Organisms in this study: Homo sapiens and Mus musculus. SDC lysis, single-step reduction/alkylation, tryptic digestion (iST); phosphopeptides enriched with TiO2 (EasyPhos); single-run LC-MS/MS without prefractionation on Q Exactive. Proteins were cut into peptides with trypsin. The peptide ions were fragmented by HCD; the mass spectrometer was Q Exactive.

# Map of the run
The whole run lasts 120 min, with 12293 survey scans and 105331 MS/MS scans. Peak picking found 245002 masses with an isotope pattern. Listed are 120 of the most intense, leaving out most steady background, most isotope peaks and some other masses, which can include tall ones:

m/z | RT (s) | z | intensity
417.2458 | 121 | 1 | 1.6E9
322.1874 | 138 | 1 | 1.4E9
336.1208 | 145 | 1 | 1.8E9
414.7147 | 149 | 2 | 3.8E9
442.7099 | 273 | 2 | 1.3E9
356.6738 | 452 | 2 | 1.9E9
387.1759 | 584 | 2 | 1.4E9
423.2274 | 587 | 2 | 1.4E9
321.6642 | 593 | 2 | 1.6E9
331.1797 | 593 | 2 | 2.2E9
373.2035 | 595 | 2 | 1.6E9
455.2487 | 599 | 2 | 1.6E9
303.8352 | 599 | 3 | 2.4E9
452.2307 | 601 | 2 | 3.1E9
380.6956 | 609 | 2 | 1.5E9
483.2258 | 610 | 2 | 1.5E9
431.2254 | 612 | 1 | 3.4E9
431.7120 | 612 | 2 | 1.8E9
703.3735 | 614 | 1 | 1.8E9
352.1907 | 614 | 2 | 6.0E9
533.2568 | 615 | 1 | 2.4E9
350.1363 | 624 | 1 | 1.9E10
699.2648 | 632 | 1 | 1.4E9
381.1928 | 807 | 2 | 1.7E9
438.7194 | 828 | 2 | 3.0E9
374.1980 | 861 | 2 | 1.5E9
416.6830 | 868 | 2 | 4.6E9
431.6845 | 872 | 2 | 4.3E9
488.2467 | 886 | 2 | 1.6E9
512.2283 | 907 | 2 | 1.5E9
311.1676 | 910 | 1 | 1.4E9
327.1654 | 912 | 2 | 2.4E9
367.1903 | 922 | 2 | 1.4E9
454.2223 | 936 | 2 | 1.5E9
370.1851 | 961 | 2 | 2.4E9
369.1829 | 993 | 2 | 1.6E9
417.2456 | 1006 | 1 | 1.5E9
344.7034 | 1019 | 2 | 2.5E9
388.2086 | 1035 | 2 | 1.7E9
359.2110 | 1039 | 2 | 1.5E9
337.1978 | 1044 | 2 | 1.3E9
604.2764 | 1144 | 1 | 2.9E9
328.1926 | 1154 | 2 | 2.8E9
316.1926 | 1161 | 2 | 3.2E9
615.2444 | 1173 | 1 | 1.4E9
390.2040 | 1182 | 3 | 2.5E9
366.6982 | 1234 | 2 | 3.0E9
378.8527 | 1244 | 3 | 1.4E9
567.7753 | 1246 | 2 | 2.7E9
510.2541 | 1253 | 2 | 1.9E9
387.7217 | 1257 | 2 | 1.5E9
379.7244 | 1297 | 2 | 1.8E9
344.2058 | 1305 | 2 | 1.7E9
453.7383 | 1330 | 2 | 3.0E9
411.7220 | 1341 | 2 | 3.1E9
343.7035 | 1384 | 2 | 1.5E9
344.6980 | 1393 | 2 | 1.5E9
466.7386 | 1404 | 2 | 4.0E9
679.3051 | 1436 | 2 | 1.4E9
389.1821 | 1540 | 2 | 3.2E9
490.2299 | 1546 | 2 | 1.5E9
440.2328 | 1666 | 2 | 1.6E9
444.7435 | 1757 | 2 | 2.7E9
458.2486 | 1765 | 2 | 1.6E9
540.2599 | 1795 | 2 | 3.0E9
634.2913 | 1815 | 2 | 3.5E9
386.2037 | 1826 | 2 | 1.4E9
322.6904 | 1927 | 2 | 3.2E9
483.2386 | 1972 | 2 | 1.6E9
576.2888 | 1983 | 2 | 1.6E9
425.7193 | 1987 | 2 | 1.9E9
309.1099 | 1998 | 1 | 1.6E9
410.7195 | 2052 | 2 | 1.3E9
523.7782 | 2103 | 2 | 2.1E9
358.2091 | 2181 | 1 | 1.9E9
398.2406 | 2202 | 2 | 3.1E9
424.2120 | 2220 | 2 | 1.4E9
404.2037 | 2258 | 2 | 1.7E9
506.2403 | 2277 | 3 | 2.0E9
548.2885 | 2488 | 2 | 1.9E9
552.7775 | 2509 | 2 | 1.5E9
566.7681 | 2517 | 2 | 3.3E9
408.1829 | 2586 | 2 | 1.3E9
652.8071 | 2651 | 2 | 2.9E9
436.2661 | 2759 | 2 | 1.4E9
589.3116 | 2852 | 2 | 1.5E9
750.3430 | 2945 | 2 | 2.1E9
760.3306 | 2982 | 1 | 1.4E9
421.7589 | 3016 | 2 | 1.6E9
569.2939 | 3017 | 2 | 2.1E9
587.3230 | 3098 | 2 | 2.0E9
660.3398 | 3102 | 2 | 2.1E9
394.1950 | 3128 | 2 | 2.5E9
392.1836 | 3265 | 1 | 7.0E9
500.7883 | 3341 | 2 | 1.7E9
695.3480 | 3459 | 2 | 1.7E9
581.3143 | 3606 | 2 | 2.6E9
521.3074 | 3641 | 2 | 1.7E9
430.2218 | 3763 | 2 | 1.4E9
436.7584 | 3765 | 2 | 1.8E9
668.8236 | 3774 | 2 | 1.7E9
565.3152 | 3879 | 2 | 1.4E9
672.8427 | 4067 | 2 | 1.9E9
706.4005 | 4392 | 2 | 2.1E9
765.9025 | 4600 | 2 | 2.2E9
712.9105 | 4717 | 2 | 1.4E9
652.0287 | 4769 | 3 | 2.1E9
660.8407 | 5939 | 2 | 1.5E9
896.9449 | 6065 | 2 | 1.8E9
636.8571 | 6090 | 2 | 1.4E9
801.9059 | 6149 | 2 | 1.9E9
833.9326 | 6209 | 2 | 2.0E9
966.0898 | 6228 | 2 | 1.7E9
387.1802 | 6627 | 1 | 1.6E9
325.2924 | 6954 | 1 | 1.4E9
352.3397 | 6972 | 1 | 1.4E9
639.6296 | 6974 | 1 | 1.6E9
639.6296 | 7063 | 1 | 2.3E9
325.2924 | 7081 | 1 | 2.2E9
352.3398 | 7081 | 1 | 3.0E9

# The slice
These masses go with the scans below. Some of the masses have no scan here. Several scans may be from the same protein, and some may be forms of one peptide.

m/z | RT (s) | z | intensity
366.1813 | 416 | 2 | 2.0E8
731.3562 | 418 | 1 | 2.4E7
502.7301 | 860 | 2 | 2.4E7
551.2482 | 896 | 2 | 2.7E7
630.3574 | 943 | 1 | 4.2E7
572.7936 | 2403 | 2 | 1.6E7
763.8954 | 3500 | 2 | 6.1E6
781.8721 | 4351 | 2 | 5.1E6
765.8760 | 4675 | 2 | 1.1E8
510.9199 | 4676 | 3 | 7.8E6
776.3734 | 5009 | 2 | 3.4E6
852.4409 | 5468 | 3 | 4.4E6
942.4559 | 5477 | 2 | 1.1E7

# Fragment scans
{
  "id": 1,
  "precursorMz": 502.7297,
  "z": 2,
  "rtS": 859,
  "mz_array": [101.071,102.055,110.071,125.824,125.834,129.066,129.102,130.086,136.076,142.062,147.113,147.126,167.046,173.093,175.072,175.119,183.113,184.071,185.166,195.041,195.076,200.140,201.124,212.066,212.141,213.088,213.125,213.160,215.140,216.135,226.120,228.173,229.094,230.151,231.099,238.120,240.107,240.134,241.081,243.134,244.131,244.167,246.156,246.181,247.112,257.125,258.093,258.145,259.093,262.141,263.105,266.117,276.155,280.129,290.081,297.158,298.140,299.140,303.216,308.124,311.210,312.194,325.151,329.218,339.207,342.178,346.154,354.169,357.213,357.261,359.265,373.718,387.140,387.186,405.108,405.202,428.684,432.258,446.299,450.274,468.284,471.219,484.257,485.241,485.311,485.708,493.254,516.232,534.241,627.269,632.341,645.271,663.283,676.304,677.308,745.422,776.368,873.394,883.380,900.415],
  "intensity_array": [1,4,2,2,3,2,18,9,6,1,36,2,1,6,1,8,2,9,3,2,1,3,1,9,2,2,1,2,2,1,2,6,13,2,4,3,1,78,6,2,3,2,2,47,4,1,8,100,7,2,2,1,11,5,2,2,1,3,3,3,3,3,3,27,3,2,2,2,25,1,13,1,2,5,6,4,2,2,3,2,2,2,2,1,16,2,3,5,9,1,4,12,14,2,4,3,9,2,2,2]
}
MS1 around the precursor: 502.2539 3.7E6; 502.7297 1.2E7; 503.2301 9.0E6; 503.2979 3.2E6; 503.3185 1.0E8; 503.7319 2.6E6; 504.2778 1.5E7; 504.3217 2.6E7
What each peak is: 147.113 = y1+, 276.155 = y2+, 405.202 = y3+, 534.241 = y4+, 663.283 = y5+, 776.368 = y6+, 229.094 = b2+, 342.178 = b3+, 471.219 = b4+, 129.102 = y1-H2O+, 130.086 = y1-NH3+, 258.145 = y2-H2O+, 387.186 = y3-H2O+, 516.232 = y4-H2O+, 645.271 = y5-H2O+, 212.066 = b2-NH3+, 325.151 = b3-NH3+, 102.055 = imm(E)
Possible identities:
1) NNIEEEEK: very high, 99%
Source protein: Proton myo-inositol cotransporter (SLC2A13, Q96QE2)

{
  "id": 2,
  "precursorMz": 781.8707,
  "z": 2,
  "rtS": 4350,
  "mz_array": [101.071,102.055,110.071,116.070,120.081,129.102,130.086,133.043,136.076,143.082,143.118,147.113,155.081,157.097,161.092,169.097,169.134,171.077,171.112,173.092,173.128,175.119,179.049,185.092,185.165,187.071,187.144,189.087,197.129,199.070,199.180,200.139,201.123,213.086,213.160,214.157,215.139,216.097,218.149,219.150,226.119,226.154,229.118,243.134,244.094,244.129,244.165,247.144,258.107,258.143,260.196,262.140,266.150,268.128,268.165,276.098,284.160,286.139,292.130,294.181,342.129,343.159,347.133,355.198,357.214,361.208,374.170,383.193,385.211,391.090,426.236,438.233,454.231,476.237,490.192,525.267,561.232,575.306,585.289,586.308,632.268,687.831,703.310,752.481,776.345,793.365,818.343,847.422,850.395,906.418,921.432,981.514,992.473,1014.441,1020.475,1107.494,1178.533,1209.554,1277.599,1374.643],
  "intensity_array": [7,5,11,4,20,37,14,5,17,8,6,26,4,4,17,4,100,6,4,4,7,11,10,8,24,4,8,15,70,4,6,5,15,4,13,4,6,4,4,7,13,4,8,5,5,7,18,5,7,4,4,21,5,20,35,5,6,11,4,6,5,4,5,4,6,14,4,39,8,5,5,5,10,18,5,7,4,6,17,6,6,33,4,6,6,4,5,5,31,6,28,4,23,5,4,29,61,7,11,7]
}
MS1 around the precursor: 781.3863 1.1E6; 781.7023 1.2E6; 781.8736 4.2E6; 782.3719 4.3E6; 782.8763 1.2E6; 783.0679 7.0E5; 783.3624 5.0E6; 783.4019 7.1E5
What each peak is: 147.113 = y1+, 262.140 = y2+, 361.208 = y3+, 476.237 = y4+, 575.306 = y5+, 793.365 = y6+, 850.395 = y7+, 921.432 = y8+, 992.473 = y9+, 1107.494 = y10+, 1178.533 = y11+, 1277.599 = y12+, 1374.643 = y13+, 687.831 = y13++, 189.087 = b2+, 286.139 = b3+, 385.211 = b4+, 129.102 = y1-H2O+, 130.086 = y1-NH3+, 244.129 = y2-H2O+, 776.345 = y6-NH3+, 171.077 = b2-H2O+, 268.128 = b3-H2O+, 438.233 = b5-H2O+, 161.092 = a2+, 258.143 = a3+, 357.214 = a4+, 258.107 = internal-ADA, 266.150 = internal-SPV-H2O, 268.165 = internal-PVA, 284.160 = internal-SPV, 347.133 = internal-AGW[+31.9898], 355.198 = internal-SPVA, 383.193 = internal-PVAD, 454.231 = internal-PVADA, 490.192 = internal-GW[+31.9898]VD, 525.267 = internal-PVADAA
Possible identities:
1) TSPVADAAGW[+31.9898]VDVDK: high, 90%
Source protein: Sulfide:quinone oxidoreductase, mitochondrial (SQOR, Q9Y6N5)

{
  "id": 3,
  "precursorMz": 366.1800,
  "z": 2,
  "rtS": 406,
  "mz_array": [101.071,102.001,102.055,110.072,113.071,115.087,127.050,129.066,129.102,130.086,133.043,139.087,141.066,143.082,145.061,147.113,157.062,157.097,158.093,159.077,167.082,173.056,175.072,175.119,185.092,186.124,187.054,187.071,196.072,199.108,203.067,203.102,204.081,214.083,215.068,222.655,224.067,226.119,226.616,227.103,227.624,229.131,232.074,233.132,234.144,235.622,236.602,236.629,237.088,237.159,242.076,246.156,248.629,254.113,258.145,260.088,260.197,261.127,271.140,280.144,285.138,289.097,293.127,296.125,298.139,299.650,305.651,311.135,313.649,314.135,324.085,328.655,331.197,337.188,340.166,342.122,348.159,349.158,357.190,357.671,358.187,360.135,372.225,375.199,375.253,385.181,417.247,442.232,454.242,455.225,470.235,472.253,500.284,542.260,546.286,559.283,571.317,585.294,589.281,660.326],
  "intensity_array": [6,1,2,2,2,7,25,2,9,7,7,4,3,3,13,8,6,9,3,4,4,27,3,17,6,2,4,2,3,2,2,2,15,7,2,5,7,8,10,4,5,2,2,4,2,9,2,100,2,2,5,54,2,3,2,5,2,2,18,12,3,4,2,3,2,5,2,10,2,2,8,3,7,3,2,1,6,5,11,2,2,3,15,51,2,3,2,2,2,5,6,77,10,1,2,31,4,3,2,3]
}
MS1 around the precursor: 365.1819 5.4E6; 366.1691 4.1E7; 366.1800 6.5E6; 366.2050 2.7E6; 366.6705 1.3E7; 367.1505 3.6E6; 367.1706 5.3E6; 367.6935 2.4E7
What each peak is: 147.113 = y1+, 372.225 = y3+, 500.284 = y5+, 571.317 = y6+, 232.074 = b2+, 289.097 = b3+, 360.135 = b4+, 129.102 = y1-H2O+, 130.086 = y1-NH3+, 258.145 = y2-NH3+, 342.122 = b4-H2O+, 133.043 = a1+, 204.081 = a2+, 357.671 = p-NH3++, 101.071 = imm(Q)
Possible identities:
1) C[+57.0215]AGAPQK: high, 90%
Source protein: Sulfide:quinone oxidoreductase, mitochondrial (SQOR, Q9Y6N5)

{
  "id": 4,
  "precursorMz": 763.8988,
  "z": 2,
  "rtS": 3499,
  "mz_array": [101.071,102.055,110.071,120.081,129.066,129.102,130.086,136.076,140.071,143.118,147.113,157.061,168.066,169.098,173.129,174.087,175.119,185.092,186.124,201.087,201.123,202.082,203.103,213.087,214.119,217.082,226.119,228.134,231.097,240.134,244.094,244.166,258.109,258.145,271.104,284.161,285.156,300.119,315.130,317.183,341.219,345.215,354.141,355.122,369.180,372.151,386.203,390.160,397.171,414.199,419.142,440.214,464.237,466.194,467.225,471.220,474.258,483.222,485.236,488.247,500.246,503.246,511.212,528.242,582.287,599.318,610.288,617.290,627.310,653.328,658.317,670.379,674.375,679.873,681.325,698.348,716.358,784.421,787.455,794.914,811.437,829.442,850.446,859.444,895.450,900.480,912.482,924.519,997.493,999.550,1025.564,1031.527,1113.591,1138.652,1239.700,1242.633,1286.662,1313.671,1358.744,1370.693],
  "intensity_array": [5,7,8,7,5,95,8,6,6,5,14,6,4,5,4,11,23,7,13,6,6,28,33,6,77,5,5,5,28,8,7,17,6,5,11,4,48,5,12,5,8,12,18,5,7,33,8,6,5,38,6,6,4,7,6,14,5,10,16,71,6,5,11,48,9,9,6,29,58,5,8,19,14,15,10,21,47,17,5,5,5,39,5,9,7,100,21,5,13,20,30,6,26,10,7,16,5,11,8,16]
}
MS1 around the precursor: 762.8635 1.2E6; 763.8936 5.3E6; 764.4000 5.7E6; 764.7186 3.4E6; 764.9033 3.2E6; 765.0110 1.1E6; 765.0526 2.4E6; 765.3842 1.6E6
What each peak is: 175.119 = y1+, 488.247 = y4+, 617.290 = y5+, 716.358 = y6+, 829.442 = y7+, 900.480 = y8+, 999.550 = y9+, 1113.591 = y10+, 1242.633 = y11+, 1313.671 = y12+, 1370.693 = y13+, 214.119 = b2+, 285.156 = b3+, 414.199 = b4+, 528.242 = b5+, 627.310 = b6+, 698.348 = b7+, 811.437 = b8+, 471.220 = y4-NH3+, 511.212 = b5-NH3+, 610.288 = b6-NH3+, 681.325 = b7-NH3+, 129.102 = a1+, 186.124 = a2+, 386.203 = a4+, 500.246 = a5+, 599.318 = a6+, 101.071 = internal-GA-CO, 129.066 = internal-GA, 185.092 = internal-PS, 201.087 = internal-AE, 217.082 = internal-SE, 244.094 = internal-EN, 258.109 = internal-GAE, 315.130 = internal-AEN, 372.151 = internal-GAEN, 102.055 = imm(E)
Possible identities:
1) [+57.0215]-VGAENVAIVEPSER: high, 85%
Source protein: Sulfide:quinone oxidoreductase, mitochondrial (SQOR, Q9Y6N5)

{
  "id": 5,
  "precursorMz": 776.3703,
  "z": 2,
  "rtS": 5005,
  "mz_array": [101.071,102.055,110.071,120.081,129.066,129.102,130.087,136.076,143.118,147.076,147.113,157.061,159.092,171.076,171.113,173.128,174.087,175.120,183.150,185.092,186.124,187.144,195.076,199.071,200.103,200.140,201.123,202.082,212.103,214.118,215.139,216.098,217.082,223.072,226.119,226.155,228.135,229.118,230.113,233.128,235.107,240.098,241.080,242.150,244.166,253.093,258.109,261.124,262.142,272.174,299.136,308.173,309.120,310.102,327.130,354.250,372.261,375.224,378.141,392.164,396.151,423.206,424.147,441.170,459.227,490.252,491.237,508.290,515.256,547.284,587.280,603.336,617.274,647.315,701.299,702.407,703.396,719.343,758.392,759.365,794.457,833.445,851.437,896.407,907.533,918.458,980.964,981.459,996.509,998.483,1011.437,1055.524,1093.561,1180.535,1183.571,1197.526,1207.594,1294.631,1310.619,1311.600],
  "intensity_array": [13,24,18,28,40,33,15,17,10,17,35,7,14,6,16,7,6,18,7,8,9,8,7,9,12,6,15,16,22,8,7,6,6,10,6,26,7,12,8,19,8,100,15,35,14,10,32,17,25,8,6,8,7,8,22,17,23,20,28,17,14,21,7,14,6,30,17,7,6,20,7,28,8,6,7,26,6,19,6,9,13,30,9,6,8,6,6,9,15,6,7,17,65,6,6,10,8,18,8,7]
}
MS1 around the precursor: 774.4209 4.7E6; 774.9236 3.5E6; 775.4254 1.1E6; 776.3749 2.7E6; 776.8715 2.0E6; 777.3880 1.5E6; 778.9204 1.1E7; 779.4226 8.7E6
What each peak is: 147.113 = y1+, 262.142 = y2+, 375.224 = y3+, 490.252 = y4+, 603.336 = y5+, 702.407 = y6+, 833.445 = y7+, 996.509 = y8+, 1093.561 = y9+, 547.284 = y9++, 1207.594 = y10+, 1294.631 = y11+, 258.109 = b2+, 129.102 = y1-H2O+, 130.087 = y1-NH3+, 240.098 = b2-H2O+, 241.080 = b2-NH3+, 327.130 = b3-H2O+, 441.170 = b4-H2O+, 102.055 = a1+, 230.113 = a2+, 299.136 = internal-SNP, 392.164 = internal-PYM, 459.227 = internal-MVLD, 491.237 = internal-PYMV, 719.343 = internal-PYMVLD, 101.071 = imm(Q), 136.076 = imm(Y)
Possible identities:
1) EQSNPYMVLDIDK: very high, 99%
Source protein: Rho-associated protein kinase 2 (ROCK2, O75116)

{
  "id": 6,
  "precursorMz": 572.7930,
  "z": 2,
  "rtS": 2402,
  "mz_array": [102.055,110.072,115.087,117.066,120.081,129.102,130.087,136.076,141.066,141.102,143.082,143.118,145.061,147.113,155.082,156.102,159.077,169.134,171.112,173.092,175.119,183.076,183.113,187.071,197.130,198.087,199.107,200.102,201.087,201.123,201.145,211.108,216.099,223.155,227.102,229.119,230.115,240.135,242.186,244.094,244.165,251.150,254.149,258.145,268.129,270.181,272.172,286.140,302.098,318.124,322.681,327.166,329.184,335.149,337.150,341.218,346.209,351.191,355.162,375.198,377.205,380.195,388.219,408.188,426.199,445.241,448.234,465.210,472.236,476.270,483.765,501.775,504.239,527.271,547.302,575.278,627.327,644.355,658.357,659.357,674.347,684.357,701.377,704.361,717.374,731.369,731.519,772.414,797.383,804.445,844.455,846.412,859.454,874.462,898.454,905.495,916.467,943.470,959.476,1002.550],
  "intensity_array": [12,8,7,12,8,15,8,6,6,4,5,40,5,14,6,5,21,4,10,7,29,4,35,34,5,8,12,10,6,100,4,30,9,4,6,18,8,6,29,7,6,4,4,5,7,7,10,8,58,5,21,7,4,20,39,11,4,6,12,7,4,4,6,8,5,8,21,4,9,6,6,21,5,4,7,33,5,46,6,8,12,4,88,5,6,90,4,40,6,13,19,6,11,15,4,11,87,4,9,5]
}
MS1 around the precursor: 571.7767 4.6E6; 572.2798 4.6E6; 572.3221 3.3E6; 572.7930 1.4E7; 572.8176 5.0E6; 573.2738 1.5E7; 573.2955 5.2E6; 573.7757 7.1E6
What each peak is: 175.119 = y1+, 335.149 = y2+, 448.234 = y3+, 547.302 = y4+, 644.355 = y5+, 322.681 = y5++, 701.377 = y6+, 351.191 = y6++, 772.414 = y7+, 859.454 = y8+, 916.467 = y9+, 229.119 = b2+, 286.140 = b3+, 318.124 = y2-NH3+, 627.327 = y5-NH3+, 898.454 = y9-H2O+, 211.108 = b2-H2O+, 268.129 = b3-H2O+, 355.162 = b4-H2O+, 426.199 = b5-H2O+, 102.055 = a1+, 201.123 = a2+, 258.145 = a3+, 117.066 = internal-GS-CO, 141.066 = internal-SA-H2O, 145.061 = internal-GS, 155.082 = internal-GP, 159.077 = internal-SA, 169.134 = internal-PV-CO, 197.130 = internal-PV, 198.087 = internal-GSA-H2O, 216.099 = internal-GSA, 254.149 = internal-GPV
Possible identities:
1) EVGSAGPVIC[+57.0215]R: very high, 99%
Source protein: Proton myo-inositol cotransporter (SLC2A13, Q96QE2)

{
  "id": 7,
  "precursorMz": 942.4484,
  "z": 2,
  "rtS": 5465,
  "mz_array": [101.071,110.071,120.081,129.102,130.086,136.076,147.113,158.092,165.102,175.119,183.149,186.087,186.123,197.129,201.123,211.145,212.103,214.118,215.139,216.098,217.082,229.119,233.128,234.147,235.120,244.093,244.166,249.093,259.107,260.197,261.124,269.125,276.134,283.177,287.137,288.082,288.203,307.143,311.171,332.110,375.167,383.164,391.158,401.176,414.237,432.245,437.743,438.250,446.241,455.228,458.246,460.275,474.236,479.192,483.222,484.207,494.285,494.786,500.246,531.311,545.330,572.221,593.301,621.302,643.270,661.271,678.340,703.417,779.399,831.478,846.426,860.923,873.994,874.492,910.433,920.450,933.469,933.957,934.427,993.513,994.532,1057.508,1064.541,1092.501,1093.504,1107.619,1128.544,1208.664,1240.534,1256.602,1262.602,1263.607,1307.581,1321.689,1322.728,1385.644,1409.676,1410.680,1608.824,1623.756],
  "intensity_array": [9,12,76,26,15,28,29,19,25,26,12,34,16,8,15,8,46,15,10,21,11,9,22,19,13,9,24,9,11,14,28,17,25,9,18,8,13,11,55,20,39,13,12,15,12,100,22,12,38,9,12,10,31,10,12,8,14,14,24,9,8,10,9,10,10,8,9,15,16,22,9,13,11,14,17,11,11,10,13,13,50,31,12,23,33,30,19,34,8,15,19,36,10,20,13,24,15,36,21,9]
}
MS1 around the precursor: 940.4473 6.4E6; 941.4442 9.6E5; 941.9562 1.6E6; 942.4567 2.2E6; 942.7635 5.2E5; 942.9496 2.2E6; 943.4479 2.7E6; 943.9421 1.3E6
What each peak is: none made
Possible identities: no peptide assigned

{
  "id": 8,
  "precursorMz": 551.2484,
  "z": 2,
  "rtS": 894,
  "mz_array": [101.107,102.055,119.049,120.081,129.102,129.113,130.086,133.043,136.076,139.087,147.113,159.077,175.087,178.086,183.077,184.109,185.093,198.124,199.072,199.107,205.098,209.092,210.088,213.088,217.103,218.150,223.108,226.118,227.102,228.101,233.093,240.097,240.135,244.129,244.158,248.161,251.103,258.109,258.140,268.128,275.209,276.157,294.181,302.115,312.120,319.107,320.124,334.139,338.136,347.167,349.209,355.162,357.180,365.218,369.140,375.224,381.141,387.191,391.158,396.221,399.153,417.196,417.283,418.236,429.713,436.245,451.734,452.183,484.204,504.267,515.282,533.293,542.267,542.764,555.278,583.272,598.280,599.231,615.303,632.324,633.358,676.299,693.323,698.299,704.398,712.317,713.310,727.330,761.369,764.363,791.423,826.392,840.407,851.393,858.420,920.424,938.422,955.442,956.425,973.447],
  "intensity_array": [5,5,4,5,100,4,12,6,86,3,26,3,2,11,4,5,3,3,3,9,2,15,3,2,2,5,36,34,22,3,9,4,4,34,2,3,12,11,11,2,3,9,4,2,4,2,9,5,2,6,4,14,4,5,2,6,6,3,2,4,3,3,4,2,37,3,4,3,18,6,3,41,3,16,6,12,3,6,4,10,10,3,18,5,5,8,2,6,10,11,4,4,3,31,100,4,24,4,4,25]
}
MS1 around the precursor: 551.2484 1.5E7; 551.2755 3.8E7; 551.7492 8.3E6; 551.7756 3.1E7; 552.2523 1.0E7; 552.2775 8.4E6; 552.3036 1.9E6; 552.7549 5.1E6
What each peak is: 147.113 = y1+, 248.161 = y2+, 349.209 = y3+, 436.245 = y4+, 533.293 = y5+, 693.323 = y6+, 347.167 = y6++, 764.363 = y7+, 851.393 = y8+, 938.422 = y9+, 251.103 = b2+, 338.136 = b3+, 129.102 = y1-H2O+, 130.086 = y1-NH3+, 418.236 = y4-H2O+, 515.282 = y5-H2O+, 676.299 = y6-NH3+, 417.196 = y8-H2O++, 920.424 = y9-H2O+, 233.093 = b2-H2O+, 320.124 = b3-H2O+, 391.158 = b4-H2O+, 223.108 = a2+, 319.107 = internal-SAC[+57.0215], 387.191 = internal-PSTT, 101.107 = imm(K), 133.043 = imm(C(cam)), 136.076 = imm(Y)
Possible identities:
1) YSSAC[+57.0215]PSTTK: very high, 99%
Source protein: Isoform 4 of Microtubule-associated protein 2 (MAP2, P11137-4)
Probable co-eluting peptide: KDPEQEVEK (2+, m/z 551.28): 244.129 = b2+, 276.157 = y2+, 375.224 = y3+, 504.267 = y4+, 598.280 = b5+, 632.324 = y5+, 727.330 = b6+, 761.369 = y6+, 826.392 = b7+, 858.420 = y7+, 955.442 = b8+, 973.447 = y8+

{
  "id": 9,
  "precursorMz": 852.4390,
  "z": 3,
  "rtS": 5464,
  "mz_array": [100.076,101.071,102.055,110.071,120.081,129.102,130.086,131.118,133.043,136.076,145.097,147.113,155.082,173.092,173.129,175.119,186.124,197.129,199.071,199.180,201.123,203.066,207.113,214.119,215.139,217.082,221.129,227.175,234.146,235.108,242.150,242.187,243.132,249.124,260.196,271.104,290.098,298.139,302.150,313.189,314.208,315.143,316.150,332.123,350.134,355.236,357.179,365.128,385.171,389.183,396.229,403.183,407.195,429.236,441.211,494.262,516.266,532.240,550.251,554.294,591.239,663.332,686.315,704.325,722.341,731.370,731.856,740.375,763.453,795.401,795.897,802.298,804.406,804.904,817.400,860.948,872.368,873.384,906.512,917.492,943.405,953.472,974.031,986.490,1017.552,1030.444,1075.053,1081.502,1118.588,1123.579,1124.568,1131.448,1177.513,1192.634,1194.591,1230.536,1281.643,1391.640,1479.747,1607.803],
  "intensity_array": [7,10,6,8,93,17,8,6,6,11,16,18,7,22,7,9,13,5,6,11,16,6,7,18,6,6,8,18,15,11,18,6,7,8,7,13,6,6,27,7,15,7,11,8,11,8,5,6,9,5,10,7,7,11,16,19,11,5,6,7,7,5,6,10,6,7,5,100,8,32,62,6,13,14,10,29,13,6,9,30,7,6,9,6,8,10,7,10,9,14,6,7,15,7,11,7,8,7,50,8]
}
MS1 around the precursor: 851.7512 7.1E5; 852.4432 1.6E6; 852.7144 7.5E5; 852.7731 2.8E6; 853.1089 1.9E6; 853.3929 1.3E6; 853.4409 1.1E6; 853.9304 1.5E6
What each peak is: 147.113 = y1+, 234.146 = y2+, 494.262 = y4+, 763.453 = y6+, 1123.579 = y10+, 1281.643 = y12+, 1479.747 = y14+, 740.375 = y14++, 1607.803 = y15+, 804.406 = y15++, 860.948 = y16++, 917.492 = y17++, 974.031 = y18++, 1017.552 = y19++, 1075.053 = y20++, 1118.588 = y21++, 173.092 = b2+, 407.195 = b4+, 722.341 = b7+, 129.102 = y1-H2O+, 130.086 = y1-NH3+, 731.370 = y14-H2O++, 731.856 = y14-NH3++, 795.401 = y15-H2O++, 795.897 = y15-NH3++, 155.082 = b2-H2O+, 302.150 = b3-H2O+, 389.183 = b4-H2O+, 591.239 = b6-H2O+, 704.325 = b7-H2O+, 817.400 = b8-H2O+, 145.097 = a2+, 173.129 = internal-SL-CO, 199.071 = internal-TD-H2O, 199.180 = internal-LL-CO, 201.123 = internal-SL, 203.066 = internal-SD, 207.113 = internal-FS-CO, 217.082 = internal-TD, 221.129 = internal-TF-CO, 227.175 = internal-LL, 235.108 = internal-FS, 242.150 = internal-IQ, 249.124 = internal-TF, 290.098 = internal-SDS, 298.139 = internal-DSL-H2O, 314.208 = internal-SLL, 316.150 = internal-DSL, 332.123 = internal-FSD-H2O, 350.134 = internal-FSD, 355.236 = internal-LIQ, 357.179 = internal-PTSA, 403.183 = internal-SDSL, 429.236 = internal-DSLL, 101.071 = imm(Q), 120.081 = imm(F), 136.076 = imm(Y), 804.904 = y15++ isotope
Possible identities:
1) ATFSDSLLIQPTSAGSTDRLPYSK: very high, 99%
Source protein: Isoform 4 of Microtubule-associated protein 2 (MAP2, P11137-4)

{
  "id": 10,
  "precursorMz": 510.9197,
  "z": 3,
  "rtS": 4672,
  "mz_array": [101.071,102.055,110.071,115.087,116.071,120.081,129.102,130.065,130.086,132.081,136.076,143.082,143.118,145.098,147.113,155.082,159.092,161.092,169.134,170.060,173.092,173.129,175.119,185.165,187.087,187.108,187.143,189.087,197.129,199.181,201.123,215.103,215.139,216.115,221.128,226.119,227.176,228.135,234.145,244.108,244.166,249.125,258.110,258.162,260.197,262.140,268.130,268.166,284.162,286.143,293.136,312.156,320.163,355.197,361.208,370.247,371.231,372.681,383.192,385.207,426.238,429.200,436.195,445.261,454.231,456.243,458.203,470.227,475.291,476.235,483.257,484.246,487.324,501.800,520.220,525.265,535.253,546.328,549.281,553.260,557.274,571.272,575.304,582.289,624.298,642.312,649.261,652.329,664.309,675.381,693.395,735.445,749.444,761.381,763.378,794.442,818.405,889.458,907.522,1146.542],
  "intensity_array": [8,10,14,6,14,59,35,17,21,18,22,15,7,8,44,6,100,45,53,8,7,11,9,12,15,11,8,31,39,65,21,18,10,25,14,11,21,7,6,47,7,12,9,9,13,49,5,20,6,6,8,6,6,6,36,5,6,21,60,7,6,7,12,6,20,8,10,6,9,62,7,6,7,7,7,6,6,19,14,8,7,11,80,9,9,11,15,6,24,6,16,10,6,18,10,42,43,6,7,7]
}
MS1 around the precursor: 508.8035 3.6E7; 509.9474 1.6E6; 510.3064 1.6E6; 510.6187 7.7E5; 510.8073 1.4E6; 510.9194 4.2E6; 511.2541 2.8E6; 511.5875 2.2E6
Compared with scan 2, the neutral mass is about 31.99 Da lighter. The peaks in common include scan 2's b2+, b3+, b4+, y1+, y2+, y3+, y4+ and y5+. Shifted by that mass: scan 2's y6+ to 761.381, y7+ to 818.405, y11+ to 1146.542.
What each peak is: 147.113 = y1+, 262.140 = y2+, 361.208 = y3+, 476.235 = y4+, 575.304 = y5+, 761.381 = y6+, 818.405 = y7+, 1146.542 = y11+, 189.087 = b2+, 286.143 = b3+, 385.207 = b4+, 456.243 = b5+, 571.272 = b6+, 642.312 = b7+, 129.102 = y1-H2O+, 130.086 = y1-NH3+, 372.681 = y6-NH3++, 268.130 = b3-H2O+, 553.260 = b6-H2O+, 624.298 = b7-H2O+, 161.092 = a2+, 258.110 = internal-ADA, 268.166 = internal-PVA, 284.162 = internal-SPV, 355.197 = internal-SPVA, 383.192 = internal-PVAD, 429.200 = internal-VDVD, 454.231 = internal-PVADA, 458.203 = internal-GWVD, 525.265 = internal-PVADAA, 159.092 = imm(W)
Possible identities:
1) TSPVADAAGWVDVDK: very high, 99%
Source protein: Sulfide:quinone oxidoreductase, mitochondrial (SQOR, Q9Y6N5)

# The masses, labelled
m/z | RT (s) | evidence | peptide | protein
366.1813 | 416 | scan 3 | C[+57.0215]AGAPQK | SQOR
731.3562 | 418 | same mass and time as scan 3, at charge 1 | C[+57.0215]AGAPQK | SQOR
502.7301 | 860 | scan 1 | NNIEEEEK | SLC2A13
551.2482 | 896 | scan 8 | YSSAC[+57.0215]PSTTK | MAP2
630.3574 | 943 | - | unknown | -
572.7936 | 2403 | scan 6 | EVGSAGPVIC[+57.0215]R | SLC2A13
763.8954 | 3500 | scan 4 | [+57.0215]-VGAENVAIVEPSER | SQOR
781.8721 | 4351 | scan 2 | TSPVADAAGW[+31.9898]VDVDK | SQOR
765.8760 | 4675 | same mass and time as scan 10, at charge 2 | TSPVADAAGWVDVDK | SQOR
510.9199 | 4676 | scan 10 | TSPVADAAGWVDVDK | SQOR
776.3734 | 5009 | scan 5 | EQSNPYMVLDIDK | ROCK2
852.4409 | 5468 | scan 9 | ATFSDSLLIQPTSAGSTDRLPYSK | MAP2
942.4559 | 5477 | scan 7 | unknown | -

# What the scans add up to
- Scans 1 and 6: 2 peptides of Proton myo-inositol cotransporter (SLC2A13, Q96QE2). These scans cover residues 297-315 of its 648 residues.
- Scans 2, 3, 4 and 10: 3 peptides of Sulfide:quinone oxidoreductase, mitochondrial (SQOR, Q9Y6N5). These scans cover residues 66-79, 201-207 and 306-320 of its 450 residues.
- Scans 8 and 9: 2 peptides of Isoform 4 of Microtubule-associated protein 2 (MAP2, P11137-4). These scans cover residues 191-200 and 202-225 of its 559 residues.